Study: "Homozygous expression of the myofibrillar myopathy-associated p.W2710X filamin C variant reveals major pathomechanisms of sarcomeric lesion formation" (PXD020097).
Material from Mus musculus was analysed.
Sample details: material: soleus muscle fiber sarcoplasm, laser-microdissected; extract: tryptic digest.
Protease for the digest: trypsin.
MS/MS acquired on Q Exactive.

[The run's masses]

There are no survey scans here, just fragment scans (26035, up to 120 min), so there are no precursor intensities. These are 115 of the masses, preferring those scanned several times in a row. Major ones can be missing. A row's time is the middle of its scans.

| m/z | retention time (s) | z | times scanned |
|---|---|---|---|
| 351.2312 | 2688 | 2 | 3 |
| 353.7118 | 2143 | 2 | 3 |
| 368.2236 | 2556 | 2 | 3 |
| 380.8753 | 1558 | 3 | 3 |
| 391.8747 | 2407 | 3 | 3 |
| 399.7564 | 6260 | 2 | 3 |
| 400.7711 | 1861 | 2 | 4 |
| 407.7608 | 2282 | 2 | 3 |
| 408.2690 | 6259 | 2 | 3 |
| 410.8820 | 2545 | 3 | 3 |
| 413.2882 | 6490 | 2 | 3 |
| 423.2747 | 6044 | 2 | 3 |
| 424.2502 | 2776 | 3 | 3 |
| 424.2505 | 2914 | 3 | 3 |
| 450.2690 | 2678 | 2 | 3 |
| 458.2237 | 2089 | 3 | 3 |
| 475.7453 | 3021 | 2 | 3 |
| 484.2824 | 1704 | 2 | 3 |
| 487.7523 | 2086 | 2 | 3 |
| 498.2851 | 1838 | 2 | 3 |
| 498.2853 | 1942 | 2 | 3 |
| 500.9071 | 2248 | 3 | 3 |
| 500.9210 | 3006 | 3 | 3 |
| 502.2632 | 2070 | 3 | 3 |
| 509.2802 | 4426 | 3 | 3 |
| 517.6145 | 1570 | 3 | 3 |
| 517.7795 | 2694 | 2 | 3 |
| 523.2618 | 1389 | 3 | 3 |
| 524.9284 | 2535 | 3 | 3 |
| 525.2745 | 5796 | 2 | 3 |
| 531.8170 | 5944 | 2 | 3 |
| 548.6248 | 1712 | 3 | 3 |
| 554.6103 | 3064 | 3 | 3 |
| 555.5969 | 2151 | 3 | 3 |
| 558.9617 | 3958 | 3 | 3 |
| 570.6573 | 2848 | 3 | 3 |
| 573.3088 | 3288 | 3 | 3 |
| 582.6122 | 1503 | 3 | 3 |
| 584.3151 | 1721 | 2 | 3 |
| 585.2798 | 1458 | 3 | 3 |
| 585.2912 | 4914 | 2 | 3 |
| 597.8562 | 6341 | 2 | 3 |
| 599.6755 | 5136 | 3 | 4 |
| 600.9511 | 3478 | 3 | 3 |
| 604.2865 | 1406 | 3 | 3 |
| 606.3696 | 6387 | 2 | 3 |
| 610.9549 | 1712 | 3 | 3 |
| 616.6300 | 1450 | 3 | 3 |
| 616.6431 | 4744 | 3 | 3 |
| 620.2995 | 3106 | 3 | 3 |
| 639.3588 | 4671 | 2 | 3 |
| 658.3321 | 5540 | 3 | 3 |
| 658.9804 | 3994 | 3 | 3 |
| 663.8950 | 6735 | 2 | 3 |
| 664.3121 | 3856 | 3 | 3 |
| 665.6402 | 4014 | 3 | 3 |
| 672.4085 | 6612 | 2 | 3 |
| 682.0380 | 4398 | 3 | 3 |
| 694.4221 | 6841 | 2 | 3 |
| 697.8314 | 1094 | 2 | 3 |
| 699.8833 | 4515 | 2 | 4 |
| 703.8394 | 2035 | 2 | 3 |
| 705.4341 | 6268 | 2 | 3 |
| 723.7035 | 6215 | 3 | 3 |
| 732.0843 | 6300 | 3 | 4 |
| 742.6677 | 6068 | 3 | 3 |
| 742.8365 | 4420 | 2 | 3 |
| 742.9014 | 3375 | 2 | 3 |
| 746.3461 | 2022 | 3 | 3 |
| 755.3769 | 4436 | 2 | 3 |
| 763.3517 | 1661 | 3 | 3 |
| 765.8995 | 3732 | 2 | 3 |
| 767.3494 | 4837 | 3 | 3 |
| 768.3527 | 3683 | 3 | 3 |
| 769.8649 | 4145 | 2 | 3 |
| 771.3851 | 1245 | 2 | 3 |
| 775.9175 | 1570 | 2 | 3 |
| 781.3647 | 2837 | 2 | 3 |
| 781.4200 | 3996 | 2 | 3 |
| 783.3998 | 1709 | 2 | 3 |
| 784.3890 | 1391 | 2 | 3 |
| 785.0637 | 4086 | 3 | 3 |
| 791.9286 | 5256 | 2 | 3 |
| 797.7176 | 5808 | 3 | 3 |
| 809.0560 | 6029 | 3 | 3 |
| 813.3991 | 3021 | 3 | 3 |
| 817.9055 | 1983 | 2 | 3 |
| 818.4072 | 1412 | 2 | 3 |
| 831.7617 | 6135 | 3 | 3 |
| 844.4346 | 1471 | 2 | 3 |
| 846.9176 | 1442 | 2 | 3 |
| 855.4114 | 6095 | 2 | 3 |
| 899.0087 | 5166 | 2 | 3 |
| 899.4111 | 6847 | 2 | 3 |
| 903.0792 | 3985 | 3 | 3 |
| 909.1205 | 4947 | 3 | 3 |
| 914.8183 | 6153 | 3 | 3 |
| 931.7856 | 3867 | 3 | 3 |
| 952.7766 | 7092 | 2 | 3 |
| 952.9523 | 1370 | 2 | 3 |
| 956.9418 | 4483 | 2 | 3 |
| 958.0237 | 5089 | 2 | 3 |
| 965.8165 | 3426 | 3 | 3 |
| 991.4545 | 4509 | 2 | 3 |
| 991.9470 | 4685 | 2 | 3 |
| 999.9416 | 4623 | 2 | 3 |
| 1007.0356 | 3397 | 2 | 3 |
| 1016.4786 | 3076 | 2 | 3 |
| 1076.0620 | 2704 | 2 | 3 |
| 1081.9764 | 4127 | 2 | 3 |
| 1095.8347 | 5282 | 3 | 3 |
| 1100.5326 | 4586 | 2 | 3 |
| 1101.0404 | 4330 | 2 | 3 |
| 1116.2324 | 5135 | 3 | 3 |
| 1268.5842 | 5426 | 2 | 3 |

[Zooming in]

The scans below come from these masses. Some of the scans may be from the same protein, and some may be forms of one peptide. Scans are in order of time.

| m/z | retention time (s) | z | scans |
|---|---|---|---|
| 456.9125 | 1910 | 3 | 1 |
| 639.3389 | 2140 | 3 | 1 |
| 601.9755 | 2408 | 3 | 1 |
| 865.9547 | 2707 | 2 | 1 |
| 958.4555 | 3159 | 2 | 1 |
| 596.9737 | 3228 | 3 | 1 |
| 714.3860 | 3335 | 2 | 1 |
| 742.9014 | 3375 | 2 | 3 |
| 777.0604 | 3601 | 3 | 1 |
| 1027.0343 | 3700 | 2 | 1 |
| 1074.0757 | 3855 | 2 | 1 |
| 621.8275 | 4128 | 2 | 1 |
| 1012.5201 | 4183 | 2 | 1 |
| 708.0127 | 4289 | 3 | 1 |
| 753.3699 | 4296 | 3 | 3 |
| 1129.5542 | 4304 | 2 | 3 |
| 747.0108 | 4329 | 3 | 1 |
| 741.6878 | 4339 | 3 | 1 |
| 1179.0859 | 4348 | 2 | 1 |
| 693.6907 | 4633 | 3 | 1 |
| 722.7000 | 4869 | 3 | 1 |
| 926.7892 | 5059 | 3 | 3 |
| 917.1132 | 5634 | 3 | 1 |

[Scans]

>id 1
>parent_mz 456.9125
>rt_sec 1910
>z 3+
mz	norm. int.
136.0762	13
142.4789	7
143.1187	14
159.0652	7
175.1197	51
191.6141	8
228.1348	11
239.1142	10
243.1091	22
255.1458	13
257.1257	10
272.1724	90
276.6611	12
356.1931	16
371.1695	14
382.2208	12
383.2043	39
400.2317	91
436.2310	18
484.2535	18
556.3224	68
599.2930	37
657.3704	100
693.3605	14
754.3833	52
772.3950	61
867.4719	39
Ranking: {"INQQLDTK(+27.99)QPR": "highly likely"}
Protein: Myosin-2 (Myh2, G3UW82) (or a close relative)
Annotation:
657.3704  y5
400.2317  y3
272.1724  y2
556.3224  y4
772.3950  y6
754.3833  y6-18
175.1197  y1
867.4719  y7-18
383.2043  y3-17
243.1091  int(NQ)
484.2535  b4
356.1931  b3
371.1695  int(NQQ)
255.1458  y2-17
382.2208  y3-18
228.1348  b2
257.1257  int(QQ)

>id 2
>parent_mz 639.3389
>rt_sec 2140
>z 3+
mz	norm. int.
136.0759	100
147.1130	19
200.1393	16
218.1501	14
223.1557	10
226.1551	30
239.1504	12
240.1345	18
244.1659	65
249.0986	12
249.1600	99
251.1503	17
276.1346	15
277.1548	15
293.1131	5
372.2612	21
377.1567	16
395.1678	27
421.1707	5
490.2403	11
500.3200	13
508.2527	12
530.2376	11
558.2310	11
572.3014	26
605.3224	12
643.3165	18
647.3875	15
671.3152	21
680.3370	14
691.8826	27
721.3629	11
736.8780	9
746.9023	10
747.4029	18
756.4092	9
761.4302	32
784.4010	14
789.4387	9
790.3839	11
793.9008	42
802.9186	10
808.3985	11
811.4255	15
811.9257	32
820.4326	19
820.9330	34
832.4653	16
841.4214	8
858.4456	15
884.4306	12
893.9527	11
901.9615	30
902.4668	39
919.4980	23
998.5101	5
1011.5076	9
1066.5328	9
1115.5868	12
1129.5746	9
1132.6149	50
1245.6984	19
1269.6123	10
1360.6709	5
Ranking: {"LYEQHLGK(+27.99)SANFQKPK": "highly likely"}
Protein: Myosin-2 (Myh2, G3UW82)
Annotation:
136.0759  imm Y
249.1600  a2
244.1659  y2
1132.6149  y10
902.4668  y8-17
820.9330  y14^2+ 13C
761.4302  y6
811.9257  y14-17^2+
901.9615  y15^2+
226.1551  y2-18
395.1678  int(EQH)
691.8826  y12^2+
919.4980  y8
671.3152  b5
372.2612  y3
820.4326  y14^2+
147.1130  y1
1245.6984  y11
643.3165  a5
747.4029  y13-17^2+
251.1503  int(HL)
377.1567  int(EQH-18)
832.4653  y7
647.3875  y5
811.4255  y14-18^2+
276.1346  int(FQ)
277.1548  b2
784.4010  b6
500.3200  y4
1115.5868  y10-17
508.2527  int(EQHL)
558.2310  int(YEQH)
1269.6123  b11
746.9023  y13-18^2+
223.1557  int(HL-28)
1066.5328  b9-18
756.4092  a6
841.4214  b7
293.1131  int(YE)
421.1707  int(YEQ)

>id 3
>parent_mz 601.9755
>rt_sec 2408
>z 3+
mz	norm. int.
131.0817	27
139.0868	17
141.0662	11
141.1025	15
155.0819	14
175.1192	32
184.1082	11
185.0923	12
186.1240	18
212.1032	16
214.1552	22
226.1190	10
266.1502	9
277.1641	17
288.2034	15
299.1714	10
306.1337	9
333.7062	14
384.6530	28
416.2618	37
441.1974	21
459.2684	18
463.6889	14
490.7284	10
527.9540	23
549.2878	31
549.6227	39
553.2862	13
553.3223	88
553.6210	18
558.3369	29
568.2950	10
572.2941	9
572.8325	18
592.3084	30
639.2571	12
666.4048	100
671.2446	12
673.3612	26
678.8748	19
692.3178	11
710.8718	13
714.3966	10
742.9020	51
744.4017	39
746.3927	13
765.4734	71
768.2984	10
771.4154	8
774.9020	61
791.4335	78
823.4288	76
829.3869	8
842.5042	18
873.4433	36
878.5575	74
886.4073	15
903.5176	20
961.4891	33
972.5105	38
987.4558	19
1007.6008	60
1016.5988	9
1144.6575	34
Ranking: {"(+57.02)-TPGAM(+15.99)EHELVLHQLR": "highly likely"}
Protein: Myosin-2 (Myh2, G3UW82) (or a close relative)
Annotation:
666.4048  y5
553.3223  y4
791.4335  y14-64^2+
823.4288  y14^2+
878.5575  y7
765.4734  y6
774.9020  y13^2+
1007.6008  y8
742.9020  y13-64^2+
549.6227  y14^3+ 13C
416.2618  y3
1144.6575  y9
175.1192  y1
549.2878  y14^3+
131.0817  a1
678.8748  y11-64^2+
572.8325  y9^2+
277.1641  y4^2+
288.2034  y2
333.7062  y5^2+
463.6889  b8^2+
155.0819  int(PG)
710.8718  y11^2+
746.3927  y12^2+
639.2571  int(PGAM(+15.99)EH)
714.3966  y12-64^2+
226.1190  int(PGA)

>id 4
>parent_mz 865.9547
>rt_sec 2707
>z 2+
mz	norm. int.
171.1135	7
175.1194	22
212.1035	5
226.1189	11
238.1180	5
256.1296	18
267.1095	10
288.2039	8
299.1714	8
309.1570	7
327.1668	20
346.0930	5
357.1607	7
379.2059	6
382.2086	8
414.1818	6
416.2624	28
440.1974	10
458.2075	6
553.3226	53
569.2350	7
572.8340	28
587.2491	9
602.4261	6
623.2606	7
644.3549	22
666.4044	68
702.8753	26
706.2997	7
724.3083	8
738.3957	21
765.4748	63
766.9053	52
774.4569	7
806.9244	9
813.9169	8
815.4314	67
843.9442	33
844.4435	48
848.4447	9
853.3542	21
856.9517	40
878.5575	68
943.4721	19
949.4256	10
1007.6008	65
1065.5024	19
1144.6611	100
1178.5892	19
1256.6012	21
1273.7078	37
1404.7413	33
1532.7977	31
Compared with scan 3, the neutral mass is about 73.01 Da lighter. Recurring here: that scan's y3, y4, y5, y6, y7, y8, y9 and y9^2+. Shifted by that mass, divided by the ion's charge: that scan's y13^2+ to 738.3957 (y12^2+ here).
Ranking: {"TPGAMEHELVLHQLR": "almost certain"}
Protein: Myosin-2 (Myh2, G3UW82) (or a close relative)
Annotation:
1144.6611  y9
666.4044  y5
878.5575  y7
815.4314  y14^2+
1007.6008  y8
765.4748  y6
553.3226  y4
766.9053  y13^2+
856.9517  precursor-18^2+
1273.7078  y10
1404.7413  y11
1532.7977  y13
416.2624  y3
572.8340  y9^2+
702.8753  y11^2+
175.1194  y1
738.3957  y12^2+
853.3542  b8
327.1668  b4
1178.5892  b11
1065.5024  b10
256.1296  b3
226.1189  int(PGA)
267.1095  int(EH)
440.1974  b5-18
587.2491  b6
806.9244  y14-17^2+
299.1714  a4
288.2039  y2
724.3083  b7
706.2997  b7-18
171.1135  a2
309.1570  b4-18
623.2606  int(PGAMEH)
357.1607  int(PGAM)
569.2350  b6-18
458.2075  b5
238.1180  b3-18

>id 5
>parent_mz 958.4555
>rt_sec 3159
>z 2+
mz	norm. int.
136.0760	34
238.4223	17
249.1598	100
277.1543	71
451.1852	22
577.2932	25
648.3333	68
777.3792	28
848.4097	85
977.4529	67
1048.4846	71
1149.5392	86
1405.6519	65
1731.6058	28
Ranking: {"YLFSGAQTAEAEASSGGAAK": "highly likely"}
Protein: Myosin-2 (Myh2, G3UW82)
Annotation:
249.1598  a2
1149.5392  y13
848.4097  y10
1048.4846  y12
277.1543  b2
648.3333  y8
977.4529  y11
1405.6519  y16
136.0760  imm Y
777.3792  y9
577.2932  y7

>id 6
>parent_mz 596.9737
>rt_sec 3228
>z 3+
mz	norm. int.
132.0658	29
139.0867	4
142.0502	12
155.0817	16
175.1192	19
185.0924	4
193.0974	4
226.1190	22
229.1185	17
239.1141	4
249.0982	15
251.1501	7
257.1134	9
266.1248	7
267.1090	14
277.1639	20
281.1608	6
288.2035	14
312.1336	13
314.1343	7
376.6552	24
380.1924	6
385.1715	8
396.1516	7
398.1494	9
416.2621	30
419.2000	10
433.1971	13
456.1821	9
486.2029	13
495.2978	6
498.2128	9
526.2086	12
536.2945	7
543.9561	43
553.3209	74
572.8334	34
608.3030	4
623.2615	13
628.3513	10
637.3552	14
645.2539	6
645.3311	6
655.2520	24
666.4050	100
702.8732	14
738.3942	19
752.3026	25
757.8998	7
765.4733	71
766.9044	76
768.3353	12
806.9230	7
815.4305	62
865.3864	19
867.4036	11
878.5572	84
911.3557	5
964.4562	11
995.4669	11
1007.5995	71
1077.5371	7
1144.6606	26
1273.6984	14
Relative to scan 3, this peptide measures about 15.01 Da lighter. The peaks in common include that scan's y4, y4^2+, y5, y6, y7, y8, y9 and y9^2+. Shifted by that mass, divided by the ion's charge: scan 3's b8^2+ to 456.1821.
Ranking: {"(+42.01)-TP(+15.99)GAMEHELVLHQLR": "highly likely"}
Protein: Myosin-2 (Myh2, G3UW82) (or a close relative)
Annotation:
666.4050  y5
878.5572  y7
766.9044  y13^2+
553.3209  y4
765.4733  y6
1007.5995  y8
572.8334  y9^2+
416.2621  y3
1144.6606  y9
277.1639  y4^2+
175.1192  y1
738.3942  y12^2+
229.1185  a2
249.0982  int(EH-18)
702.8732  y11^2+
637.3552  y10^2+
267.1090  int(EH)
288.2035  y2
1273.6984  y10
628.3513  y10-18^2+
398.1494  int(MEH)
456.1821  b8^2+
257.1134  b2
385.1715  b4
757.8998  y13-18^2+
314.1343  b3
266.1248  int(HQ)
396.1516  int(EHE)
536.2945  y4-17
251.1501  int(LH)
645.2539  b6
495.2978  y8-18^2+
380.1924  int(HEL)
911.3557  b8
239.1141  int(EH-28)

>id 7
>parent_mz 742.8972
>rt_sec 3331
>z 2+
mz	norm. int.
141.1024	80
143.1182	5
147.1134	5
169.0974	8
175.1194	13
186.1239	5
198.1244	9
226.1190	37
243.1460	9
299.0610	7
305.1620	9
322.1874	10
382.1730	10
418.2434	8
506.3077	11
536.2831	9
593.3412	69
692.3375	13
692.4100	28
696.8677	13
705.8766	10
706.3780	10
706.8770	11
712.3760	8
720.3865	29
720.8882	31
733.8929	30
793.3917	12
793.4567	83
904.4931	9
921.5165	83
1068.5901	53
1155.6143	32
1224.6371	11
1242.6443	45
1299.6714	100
Ranking: {"(+57.02)-KGSSFQTVSALFR": "highly likely"}
Protein: Myosin-2 (Myh2, G3UW82) (or a close relative)
Annotation:
1299.6714  y12
793.4567  y7
921.5165  y8
593.3412  y5
1068.5901  y9
1242.6443  y11
226.1190  b2-17
1155.6143  y10
733.8929  precursor-18^2+
692.4100  y6
175.1194  y1
692.3375  b6
793.3917  b7
1224.6371  y11-18
506.3077  y4
322.1874  y2
305.1620  y2-17
904.4931  y8-17
243.1460  b2
418.2434  y3-17
186.1239  b1

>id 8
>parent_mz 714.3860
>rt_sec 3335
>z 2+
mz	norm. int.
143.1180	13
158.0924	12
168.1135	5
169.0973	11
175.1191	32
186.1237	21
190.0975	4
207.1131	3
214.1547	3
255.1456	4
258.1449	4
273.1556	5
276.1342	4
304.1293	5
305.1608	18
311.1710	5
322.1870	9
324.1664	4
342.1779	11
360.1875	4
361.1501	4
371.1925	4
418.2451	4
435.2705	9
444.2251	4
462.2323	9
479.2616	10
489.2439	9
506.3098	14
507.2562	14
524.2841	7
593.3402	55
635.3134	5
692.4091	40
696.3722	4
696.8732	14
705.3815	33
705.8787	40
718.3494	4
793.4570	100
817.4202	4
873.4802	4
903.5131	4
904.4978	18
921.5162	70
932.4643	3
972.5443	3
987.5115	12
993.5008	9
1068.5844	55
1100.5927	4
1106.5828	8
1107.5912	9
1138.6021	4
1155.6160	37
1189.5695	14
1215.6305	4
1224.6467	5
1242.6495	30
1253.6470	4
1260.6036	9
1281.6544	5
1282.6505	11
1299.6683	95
Relative to scan 7, the neutral mass is about 57.02 Da lighter. The peaks in common include that scan's y5, y6, y7, y8, y9, y10, y11 and y12. Moved by the same mass: scan 7's b2 to 186.1237, b6 to 635.3134.
Ranking: {"KGSSFQTVSALFR": "almost certain"}
Protein: Myosin-2 (Myh2, G3UW82) (or a close relative)
Annotation:
793.4570  y7
1299.6683  y12
921.5162  y8
593.3402  y5
1068.5844  y9
705.8787  precursor-17^2+
692.4091  y6
1155.6160  y10
705.3815  precursor-18^2+
175.1191  y1
1242.6495  y11
186.1237  b2
305.1608  y2-17
507.2562  b5
506.3098  y4
158.0924  y1-17
342.1779  b4-18
1282.6505  y12-17
169.0973  b2-17
479.2616  a5
435.2705  y3
322.1870  y2
993.5008  b10
1107.5912  b11 13C
489.2439  b5-18
1106.5828  b11
273.1556  b3
1281.6544  y12-18
168.1135  b2-18
1224.6467  y11-18
635.3134  b6
258.1449  int(VSA)
255.1456  b3-18
360.1875  b4
1253.6470  b12
418.2451  y3-17
817.4202  b8-18
718.3494  b7-18
903.5131  y8-18
276.1342  int(FQ)

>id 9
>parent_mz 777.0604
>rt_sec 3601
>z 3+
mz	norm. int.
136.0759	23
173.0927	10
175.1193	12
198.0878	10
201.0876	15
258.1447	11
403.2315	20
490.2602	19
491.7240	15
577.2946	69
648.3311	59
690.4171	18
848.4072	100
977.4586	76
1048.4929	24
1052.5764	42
Against scan 5, the neutral mass is about 413.26 Da heavier. Recurring here: that scan's y7, y8, y10, y11 and y12. Shifted by that mass: that scan's b2 to 690.4171 (b6 here).
Ranking: {"KTLAYLFSGAQTAEAEASSGGAAK": "highly likely"}
Protein: Myosin-2 (Myh2, G3UW82)
Annotation:
848.4072  y10
977.4586  y11
577.2946  y7
648.3311  y8
1052.5764  b10
1048.4929  y12
136.0759  imm Y
403.2315  y5
490.2602  y6
690.4171  b6
201.0876  int(AE)
173.0927  int(TA)

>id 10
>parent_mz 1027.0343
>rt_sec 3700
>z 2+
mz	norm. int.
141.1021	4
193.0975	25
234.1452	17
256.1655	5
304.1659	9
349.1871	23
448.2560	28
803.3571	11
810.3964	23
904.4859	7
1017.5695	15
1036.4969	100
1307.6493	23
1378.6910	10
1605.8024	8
Ranking: {"(+57.02)-YKVLNASAIPEGQYIDSK": "less likely"}
Protein: Myosin-2 (Myh2, G3UW82), if the peptide is right
Annotation:
1036.4969  y9
448.2560  b3
193.0975  a1
349.1871  b2
1307.6493  y12
810.3964  y7
234.1452  y2
1017.5695  b9
1378.6910  y13
1605.8024  y15
904.4859  b8

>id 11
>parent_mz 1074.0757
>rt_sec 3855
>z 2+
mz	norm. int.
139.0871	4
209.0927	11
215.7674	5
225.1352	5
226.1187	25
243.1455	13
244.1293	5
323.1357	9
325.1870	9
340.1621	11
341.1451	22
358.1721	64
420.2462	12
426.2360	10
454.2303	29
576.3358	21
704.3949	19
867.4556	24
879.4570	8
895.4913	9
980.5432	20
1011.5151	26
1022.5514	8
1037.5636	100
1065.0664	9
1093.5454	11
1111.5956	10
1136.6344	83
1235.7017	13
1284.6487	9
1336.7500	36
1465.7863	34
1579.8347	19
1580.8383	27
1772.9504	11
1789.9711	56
Ranking: {"NKDPLNETVVGLYQK(+27.99)SSVK": "highly likely"}
Protein: Myosin-2 (Myh2, G3UW82)
Annotation:
1037.5636  y9
1136.6344  y10
358.1721  b3
1789.9711  y16
1336.7500  y12
1465.7863  y13
454.2303  int(PLNE)
1580.8383  y14 13C
1011.5151  b9
226.1187  b2-17
867.4556  y7
341.1451  b3-17
576.3358  y5
980.5432  y8
1579.8347  y14
704.3949  y6
243.1455  b2
1235.7017  y11
420.2462  y4
1772.9504  y16-17
1093.5454  b10-17
340.1621  b3-18
895.4913  y16^2+
325.1870  int(PLN)
1065.0664  precursor-18^2+
244.1293  int(KD)
225.1352  b2-18

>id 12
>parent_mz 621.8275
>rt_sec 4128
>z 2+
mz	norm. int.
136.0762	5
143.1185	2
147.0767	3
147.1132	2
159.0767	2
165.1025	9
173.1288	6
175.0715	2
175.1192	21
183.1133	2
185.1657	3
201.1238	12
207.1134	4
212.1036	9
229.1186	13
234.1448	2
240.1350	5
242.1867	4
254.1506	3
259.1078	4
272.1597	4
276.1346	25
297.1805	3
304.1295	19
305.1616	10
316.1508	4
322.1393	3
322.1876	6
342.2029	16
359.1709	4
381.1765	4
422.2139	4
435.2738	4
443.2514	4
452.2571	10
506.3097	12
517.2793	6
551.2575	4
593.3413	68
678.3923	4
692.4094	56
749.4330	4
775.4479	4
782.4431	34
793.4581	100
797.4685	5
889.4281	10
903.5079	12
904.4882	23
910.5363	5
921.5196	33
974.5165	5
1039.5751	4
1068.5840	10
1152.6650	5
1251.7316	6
Against scan 8, this peptide measures about 185.12 Da lighter. Shared peaks include scan 8's y2, y3, y4, y5, y6, y7, y8 and y9. Shifted by that mass: that scan's b4 to 175.0715 (b2 here), b5 to 322.1393 (b3 here).
Ranking: {"SSFQTVSALFR": "almost certain"}
Protein: Myosin-2 (Myh2, G3UW82) (or a close relative)
Annotation:
793.4581  y7
593.3413  y5
692.4094  y6
921.5196  y8
276.1346  int(FQ)
904.4882  y8-17
175.1192  y1
304.1295  b3-18
903.5079  y8-18
201.1238  int(TV)
506.3097  y4
305.1616  y2-17
452.2571  y8-18^2+
1068.5840  y9
173.1288  int(TV-28)
322.1876  y2
435.2738  y3
272.1597  int(SAL)
775.4479  y7-18
322.1393  b3
254.1506  int(SAL-18)
147.0767  a2
183.1133  int(TV-18)
175.0715  b2
159.0767  int(SA)

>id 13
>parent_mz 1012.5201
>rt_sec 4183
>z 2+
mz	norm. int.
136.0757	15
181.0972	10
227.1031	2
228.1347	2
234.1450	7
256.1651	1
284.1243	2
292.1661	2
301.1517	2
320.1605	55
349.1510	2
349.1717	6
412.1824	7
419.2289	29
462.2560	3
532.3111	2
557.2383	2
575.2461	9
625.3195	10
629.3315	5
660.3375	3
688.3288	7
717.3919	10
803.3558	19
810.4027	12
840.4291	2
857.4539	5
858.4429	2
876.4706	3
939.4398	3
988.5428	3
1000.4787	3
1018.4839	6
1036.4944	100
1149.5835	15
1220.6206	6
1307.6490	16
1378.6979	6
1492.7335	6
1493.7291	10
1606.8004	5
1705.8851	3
Ranking: {"YK(+27.99)VLNASAIPEGQYIDSK": "highly likely"}
Protein: Myosin-2 (Myh2, G3UW82)
Annotation:
1036.4944  y9
320.1605  b2
419.2289  b3
1307.6490  y12
136.0757  imm Y
1149.5835  y10
810.4027  y7
717.3919  b6
625.3195  y5
575.2461  int(PEGQY)
688.3288  int(PEGQYI)
412.1824  int(PEGQ)
234.1450  y2
1220.6206  y11
1018.4839  y9-18
1378.6979  y13
349.1717  y3
1492.7335  y14
857.4539  b8-18
629.3315  b5-17
939.4398  y8
988.5428  b9
462.2560  y4
532.3111  b4
858.4429  b8-17
349.1510  int(GQY)
284.1243  int(PEG)
292.1661  a2
228.1347  int(LN)
227.1031  int(PE)
256.1651  int(K(+27.99)V)

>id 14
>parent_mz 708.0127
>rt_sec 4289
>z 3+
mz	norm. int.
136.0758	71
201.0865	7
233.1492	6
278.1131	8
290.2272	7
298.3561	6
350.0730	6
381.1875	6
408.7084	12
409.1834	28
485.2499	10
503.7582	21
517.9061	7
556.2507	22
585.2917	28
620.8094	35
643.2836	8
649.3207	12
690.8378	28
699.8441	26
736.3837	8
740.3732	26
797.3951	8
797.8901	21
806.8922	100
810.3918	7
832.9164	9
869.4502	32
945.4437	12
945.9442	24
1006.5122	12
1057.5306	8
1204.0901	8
Ranking: {"AEAHFSLIHYAGTVDYNIT": "almost certain"}
Protein: Myosin-2 (Myh2, G3UW82)
Annotation:
806.8922  b15^2+
136.0758  imm Y
620.8094  b11^2+
869.4502  b8
690.8378  b13-18^2+
585.2917  b10^2+
409.1834  b4
699.8441  b13^2+
740.3732  y13^2+
945.9442  b17^2+ 13C
556.2507  b5
797.8901  b15-18^2+
503.7582  b9^2+
945.4437  b17^2+
1006.5122  b9
649.3207  b12^2+
485.2499  int(HFSL)
278.1131  int(YN)
643.2836  b6
201.0865  b2
233.1492  y2
381.1875  a4

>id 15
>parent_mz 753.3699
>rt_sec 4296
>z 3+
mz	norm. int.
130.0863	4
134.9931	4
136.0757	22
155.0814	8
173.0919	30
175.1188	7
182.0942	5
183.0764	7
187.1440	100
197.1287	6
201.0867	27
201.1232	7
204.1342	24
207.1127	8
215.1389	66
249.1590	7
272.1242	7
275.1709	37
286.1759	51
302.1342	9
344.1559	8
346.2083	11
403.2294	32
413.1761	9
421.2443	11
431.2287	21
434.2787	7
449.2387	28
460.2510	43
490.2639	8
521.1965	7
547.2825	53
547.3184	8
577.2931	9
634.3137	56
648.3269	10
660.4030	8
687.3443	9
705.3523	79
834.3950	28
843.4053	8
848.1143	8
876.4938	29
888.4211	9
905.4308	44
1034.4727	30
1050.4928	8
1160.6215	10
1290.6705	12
Ranking: none found

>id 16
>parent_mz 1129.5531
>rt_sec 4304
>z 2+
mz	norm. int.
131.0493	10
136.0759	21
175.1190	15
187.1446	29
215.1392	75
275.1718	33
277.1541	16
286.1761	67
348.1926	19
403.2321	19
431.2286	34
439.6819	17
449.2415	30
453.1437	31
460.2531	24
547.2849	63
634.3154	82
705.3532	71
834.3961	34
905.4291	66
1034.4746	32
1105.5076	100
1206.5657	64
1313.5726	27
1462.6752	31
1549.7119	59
Ranking: no peptide assigned

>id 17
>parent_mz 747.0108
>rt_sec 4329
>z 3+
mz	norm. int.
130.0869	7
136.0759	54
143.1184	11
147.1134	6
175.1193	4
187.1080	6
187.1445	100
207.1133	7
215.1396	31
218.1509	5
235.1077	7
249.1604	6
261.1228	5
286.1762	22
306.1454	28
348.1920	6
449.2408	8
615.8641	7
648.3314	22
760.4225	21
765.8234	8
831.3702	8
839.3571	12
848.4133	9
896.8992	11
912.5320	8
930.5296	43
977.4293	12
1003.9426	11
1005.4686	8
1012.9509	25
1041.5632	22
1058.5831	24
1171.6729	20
Ranking: {"TLAYLFSGAQTAEAEASSGGAAK with a calcium ion in place of two protons (+37.947 Da); the site is not settled": "about even"}
Protein: Myosin-2 (Myh2, G3UW82), if the peptide is right
Annotation:
187.1445  a2
136.0759  imm Y
215.1396  b2
1012.9509  y21^2+
648.3314  y8
286.1762  b3
977.4293  y20^2+
839.3571  y18^2+
1003.9426  y21-18^2+
848.4133  y10
449.2408  b4
765.8234  y17^2+
130.0869  y1-17
235.1077  int(AY)
207.1133  int(AY-28)
348.1920  int(LAY)
147.1134  y1
218.1509  y2

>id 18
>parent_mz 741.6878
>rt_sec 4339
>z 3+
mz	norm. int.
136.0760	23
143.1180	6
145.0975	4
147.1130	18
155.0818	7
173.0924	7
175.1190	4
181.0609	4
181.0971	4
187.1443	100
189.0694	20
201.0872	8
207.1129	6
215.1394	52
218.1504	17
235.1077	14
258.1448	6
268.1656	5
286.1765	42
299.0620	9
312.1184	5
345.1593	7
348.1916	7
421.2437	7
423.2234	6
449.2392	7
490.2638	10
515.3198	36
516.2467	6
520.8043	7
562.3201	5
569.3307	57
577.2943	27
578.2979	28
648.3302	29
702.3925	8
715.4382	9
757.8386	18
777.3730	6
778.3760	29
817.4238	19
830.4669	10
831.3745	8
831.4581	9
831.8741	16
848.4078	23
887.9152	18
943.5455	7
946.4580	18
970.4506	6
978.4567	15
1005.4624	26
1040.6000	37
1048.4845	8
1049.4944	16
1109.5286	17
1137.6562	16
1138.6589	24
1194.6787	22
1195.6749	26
Ranking: no confident match

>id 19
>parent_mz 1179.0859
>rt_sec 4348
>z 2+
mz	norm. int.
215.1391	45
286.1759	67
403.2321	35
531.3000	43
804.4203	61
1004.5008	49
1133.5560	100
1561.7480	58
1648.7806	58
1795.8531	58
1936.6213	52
Ranking: {"TLAYLFSGAQTAEAEASSGGAAK(+27.99)K": "less likely", "TLAYLFSGAQTAEAEASS(+27.99)GGAAKK": "less likely", "TLAYLFSGAQTAEAEAS(+27.99)SGGAAKK": "less likely"}
The fragments leave the site open.
Protein: Myosin-2 (Myh2, G3UW82), if the peptide is right
Annotation, taking the likeliest candidate:
286.1759  b3
804.4203  y9
1795.8531  y19
1561.7480  y17
1648.7806  y18
1004.5008  y11
215.1391  b2

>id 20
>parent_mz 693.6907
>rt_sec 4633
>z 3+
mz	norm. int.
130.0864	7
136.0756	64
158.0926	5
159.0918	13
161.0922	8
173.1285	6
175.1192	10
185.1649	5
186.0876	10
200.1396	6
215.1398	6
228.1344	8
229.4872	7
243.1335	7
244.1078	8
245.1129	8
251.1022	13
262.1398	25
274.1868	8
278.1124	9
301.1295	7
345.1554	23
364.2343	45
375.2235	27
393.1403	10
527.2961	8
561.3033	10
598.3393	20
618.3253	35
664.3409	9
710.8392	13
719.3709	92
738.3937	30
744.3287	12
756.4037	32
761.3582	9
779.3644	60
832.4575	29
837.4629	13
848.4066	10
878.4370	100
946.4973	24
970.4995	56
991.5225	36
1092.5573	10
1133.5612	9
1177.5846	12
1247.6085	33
Ranking: {"LIHYAGTVDYNITGWLDK": "almost certain"}
Protein: Myosin-2 (Myh2, G3UW82)
Annotation:
719.3709  y6
136.0756  imm Y
970.4995  b9
364.2343  b3
618.3253  y5
1247.6085  b11
756.4037  b7
738.3937  b7-18
832.4575  y7
375.2235  y3
262.1398  y2
946.4973  y8
345.1554  int(TGW)
598.3393  b5
159.0918  imm W
837.4629  b8-18
393.1403  int(DYN)
561.3033  y4
278.1124  int(YN)
1133.5612  b10
245.1129  y2-17
527.2961  b4
244.1078  int(GW)
228.1344  int(NI)
130.0864  y1-17
301.1295  int(HY)
200.1396  int(NI-28)
215.1398  int(IT)

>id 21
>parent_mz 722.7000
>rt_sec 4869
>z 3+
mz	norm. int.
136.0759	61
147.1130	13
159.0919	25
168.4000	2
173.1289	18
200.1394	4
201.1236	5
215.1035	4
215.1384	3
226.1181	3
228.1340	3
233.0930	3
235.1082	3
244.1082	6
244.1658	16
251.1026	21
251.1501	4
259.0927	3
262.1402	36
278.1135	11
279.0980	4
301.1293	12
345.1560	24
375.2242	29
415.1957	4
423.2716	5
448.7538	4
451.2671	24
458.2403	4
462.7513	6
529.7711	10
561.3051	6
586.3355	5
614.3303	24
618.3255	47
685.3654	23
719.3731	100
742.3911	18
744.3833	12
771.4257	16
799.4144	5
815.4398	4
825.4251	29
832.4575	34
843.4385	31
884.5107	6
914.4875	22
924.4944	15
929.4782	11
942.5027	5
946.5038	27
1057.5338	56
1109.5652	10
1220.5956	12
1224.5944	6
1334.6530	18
Against scan 20, this peptide measures about 87.03 Da heavier. Shared peaks include that scan's y2, y3, y4, y5, y6, y7 and y8. Moved by the same mass: scan 20's b3 to 451.2671 (b4 here), b4 to 614.3303 (b5 here), b5 to 685.3654 (b6 here), b7 to 843.4385 (b8 here), b9 to 1057.5338 (b10 here).
Ranking: {"SLIHYAGTVDYNITGWLDK": "almost certain"}
Protein: Myosin-2 (Myh2, G3UW82)
Annotation:
719.3731  y6
136.0759  imm Y
1057.5338  b10
618.3255  y5
262.1402  y2
832.4575  y7
843.4385  b8
375.2242  y3
825.4251  b8-18
946.5038  y8
159.0919  imm W
345.1560  int(TGW)
451.2671  b4
614.3303  b5
685.3654  b6
251.1026  int(DY-28)
742.3911  b7
173.1289  a2
924.4944  b9-18
147.1130  y1
1220.5956  b11
301.1293  int(HY)
278.1135  int(YN)
929.4782  y8-17
1109.5652  y9
462.7513  b9-18^2+
244.1082  int(GW)
1224.5944  y10
561.3051  y4
201.1236  b2
942.5027  b9
423.2716  a4
586.3355  a5
815.4398  a8
415.1957  int(WLD)
458.2403  int(ITGW)
251.1501  int(IH)
279.0980  int(DY)
215.1035  int(VD)
200.1394  int(NI-28)
235.1082  int(YA)
228.1340  int(NI)
215.1384  int(IT)

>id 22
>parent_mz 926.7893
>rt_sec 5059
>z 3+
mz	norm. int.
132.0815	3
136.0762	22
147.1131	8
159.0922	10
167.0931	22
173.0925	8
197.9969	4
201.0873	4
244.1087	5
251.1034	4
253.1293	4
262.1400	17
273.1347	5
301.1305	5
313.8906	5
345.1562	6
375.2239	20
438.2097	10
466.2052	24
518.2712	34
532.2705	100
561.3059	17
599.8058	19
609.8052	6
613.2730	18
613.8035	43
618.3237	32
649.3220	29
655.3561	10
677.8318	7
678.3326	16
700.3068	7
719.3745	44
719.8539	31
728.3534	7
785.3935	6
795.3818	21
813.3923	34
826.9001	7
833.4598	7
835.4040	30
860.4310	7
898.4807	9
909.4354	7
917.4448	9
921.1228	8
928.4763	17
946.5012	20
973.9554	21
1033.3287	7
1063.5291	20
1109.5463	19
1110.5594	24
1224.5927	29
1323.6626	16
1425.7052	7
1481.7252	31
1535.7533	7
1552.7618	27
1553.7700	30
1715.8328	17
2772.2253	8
Ranking: {"(+57.02)-AEAHFSLIHYAGTVDYNITGWLDK": "about even", "AEAH(+57.02)FSLIHYAGTVDYNITGWLDK": "less likely"}
The fragments leave the site open.
Protein: Myosin-2 (Myh2, G3UW82), if the peptide is right
Annotation, taking the likeliest candidate:
532.2705  b9^2+
719.3745  y6
613.8035  b10^2+
813.3923  b7
618.3237  y5
1481.7252  y13
1553.7700  y14 13C
835.4040  b15^2+
649.3220  b11^2+
1224.5927  y10
1552.7618  y14
466.2052  b4
136.0762  imm Y
973.9554  b17^2+
795.3818  b7-18
375.2239  y3
946.5012  y8
1063.5291  b9
613.2730  b5
1715.8328  y15
262.1400  y2
561.3059  y4
1323.6626  y11
438.2097  a4
159.0922  imm W
173.0925  int(EA-28)
921.1228  precursor-17^3+
147.1131  y1
700.3068  b6
728.3534  b13^2+
1535.7533  y14-17
677.8318  b12^2+
345.1562  int(TGW)
785.3935  a7
244.1087  int(GW)
301.1305  int(HY)
273.1347  int(HY-28)
201.0873  int(EA)

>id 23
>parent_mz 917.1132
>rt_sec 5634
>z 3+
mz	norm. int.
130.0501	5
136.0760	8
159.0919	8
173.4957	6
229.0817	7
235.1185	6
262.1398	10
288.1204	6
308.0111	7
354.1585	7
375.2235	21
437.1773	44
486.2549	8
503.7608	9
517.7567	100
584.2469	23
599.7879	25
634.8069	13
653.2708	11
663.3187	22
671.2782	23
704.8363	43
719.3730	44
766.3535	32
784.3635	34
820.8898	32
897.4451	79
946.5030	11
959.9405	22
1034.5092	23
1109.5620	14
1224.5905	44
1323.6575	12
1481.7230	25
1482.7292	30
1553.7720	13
Relative to scan 21, this peptide measures about 583.24 Da heavier. Shared peaks include scan 21's y2, y3, y6, y8, y9 and y10. Shifted by that mass: scan 21's b2 to 784.3635 (b7 here), b4 to 1034.5092 (b9 here).
Ranking: {"(+27.99)-AEAHFSLIHYAGTVDYNITGWLDK": "highly likely"}
Protein: Myosin-2 (Myh2, G3UW82)
Annotation:
517.7567  b9^2+
897.4451  b8
719.3730  y6
1224.5905  y10
437.1773  b4
704.8363  b13-18^2+
784.3635  b7
820.8898  b15^2+
766.3535  b7-18
1482.7292  y13 13C
1481.7230  y13
584.2469  b5
671.2782  b6
1034.5092  b9
663.3187  b12^2+
375.2235  y3
1109.5620  y9
634.8069  b11^2+
1323.6575  y11
653.2708  b6-18
946.5030  y8
262.1398  y2
159.0919  imm W
136.0760  imm Y
229.0817  b2

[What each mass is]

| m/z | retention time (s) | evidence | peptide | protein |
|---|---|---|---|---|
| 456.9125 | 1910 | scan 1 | INQQLDTK(+27.99)QPR | Myh2 (or a close relative) |
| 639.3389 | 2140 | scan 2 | LYEQHLGK(+27.99)SANFQKPK | Myh2 |
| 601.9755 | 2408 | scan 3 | (+57.02)-TPGAM(+15.99)EHELVLHQLR | Myh2 (or a close relative) |
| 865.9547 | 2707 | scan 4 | TPGAMEHELVLHQLR | Myh2 (or a close relative) |
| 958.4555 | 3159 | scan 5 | YLFSGAQTAEAEASSGGAAK | Myh2 |
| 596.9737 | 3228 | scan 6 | (+42.01)-TP(+15.99)GAMEHELVLHQLR | Myh2 (or a close relative) |
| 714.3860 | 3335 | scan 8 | KGSSFQTVSALFR | Myh2 (or a close relative) |
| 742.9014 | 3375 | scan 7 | (+57.02)-KGSSFQTVSALFR | Myh2 (or a close relative) |
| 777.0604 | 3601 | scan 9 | KTLAYLFSGAQTAEAEASSGGAAK | Myh2 |
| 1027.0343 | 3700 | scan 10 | (+57.02)-YKVLNASAIPEGQYIDSK (only a guess) | Myh2, if the peptide is right |
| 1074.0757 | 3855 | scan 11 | NKDPLNETVVGLYQK(+27.99)SSVK | Myh2 |
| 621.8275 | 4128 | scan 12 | SSFQTVSALFR | Myh2 (or a close relative) |
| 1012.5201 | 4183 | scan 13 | YK(+27.99)VLNASAIPEGQYIDSK | Myh2 |
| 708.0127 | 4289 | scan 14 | AEAHFSLIHYAGTVDYNIT | Myh2 |
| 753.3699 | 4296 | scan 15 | unknown | - |
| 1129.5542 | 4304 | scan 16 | unknown | - |
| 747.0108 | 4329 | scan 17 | TLAYLFSGAQTAEAEASSGGAAK plus a calcium ion in place of two protons (+37.947 Da), site not determined (only a guess) | Myh2, if the peptide is right |
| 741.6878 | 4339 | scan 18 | unknown | - |
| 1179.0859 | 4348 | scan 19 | TLAYLFSGAQTAEAEASSGGAAK(+27.99)K (only a guess) | Myh2, if the peptide is right |
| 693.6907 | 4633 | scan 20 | LIHYAGTVDYNITGWLDK | Myh2 |
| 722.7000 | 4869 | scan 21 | SLIHYAGTVDYNITGWLDK | Myh2 |
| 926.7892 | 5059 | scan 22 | (+57.02)-AEAHFSLIHYAGTVDYNITGWLDK (only a guess) | Myh2, if the peptide is right |
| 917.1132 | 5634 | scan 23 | (+27.99)-AEAHFSLIHYAGTVDYNITGWLDK | Myh2 |

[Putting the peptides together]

- Scans 1, 2, 3, 4, 5, 6, 7, 8, 9, 11, 12, 13, 14, 20, 21 and 23: 13 peptides of Myosin-2 (Myh2, G3UW82). These scans cover residues 446-456, 555-570, 576-641, 647-659, 687-701 and 729-746 of its 1942 residues. 4 of the peptides could also come from a close relative. Scans 10, 17, 19 and 22 may belong here too.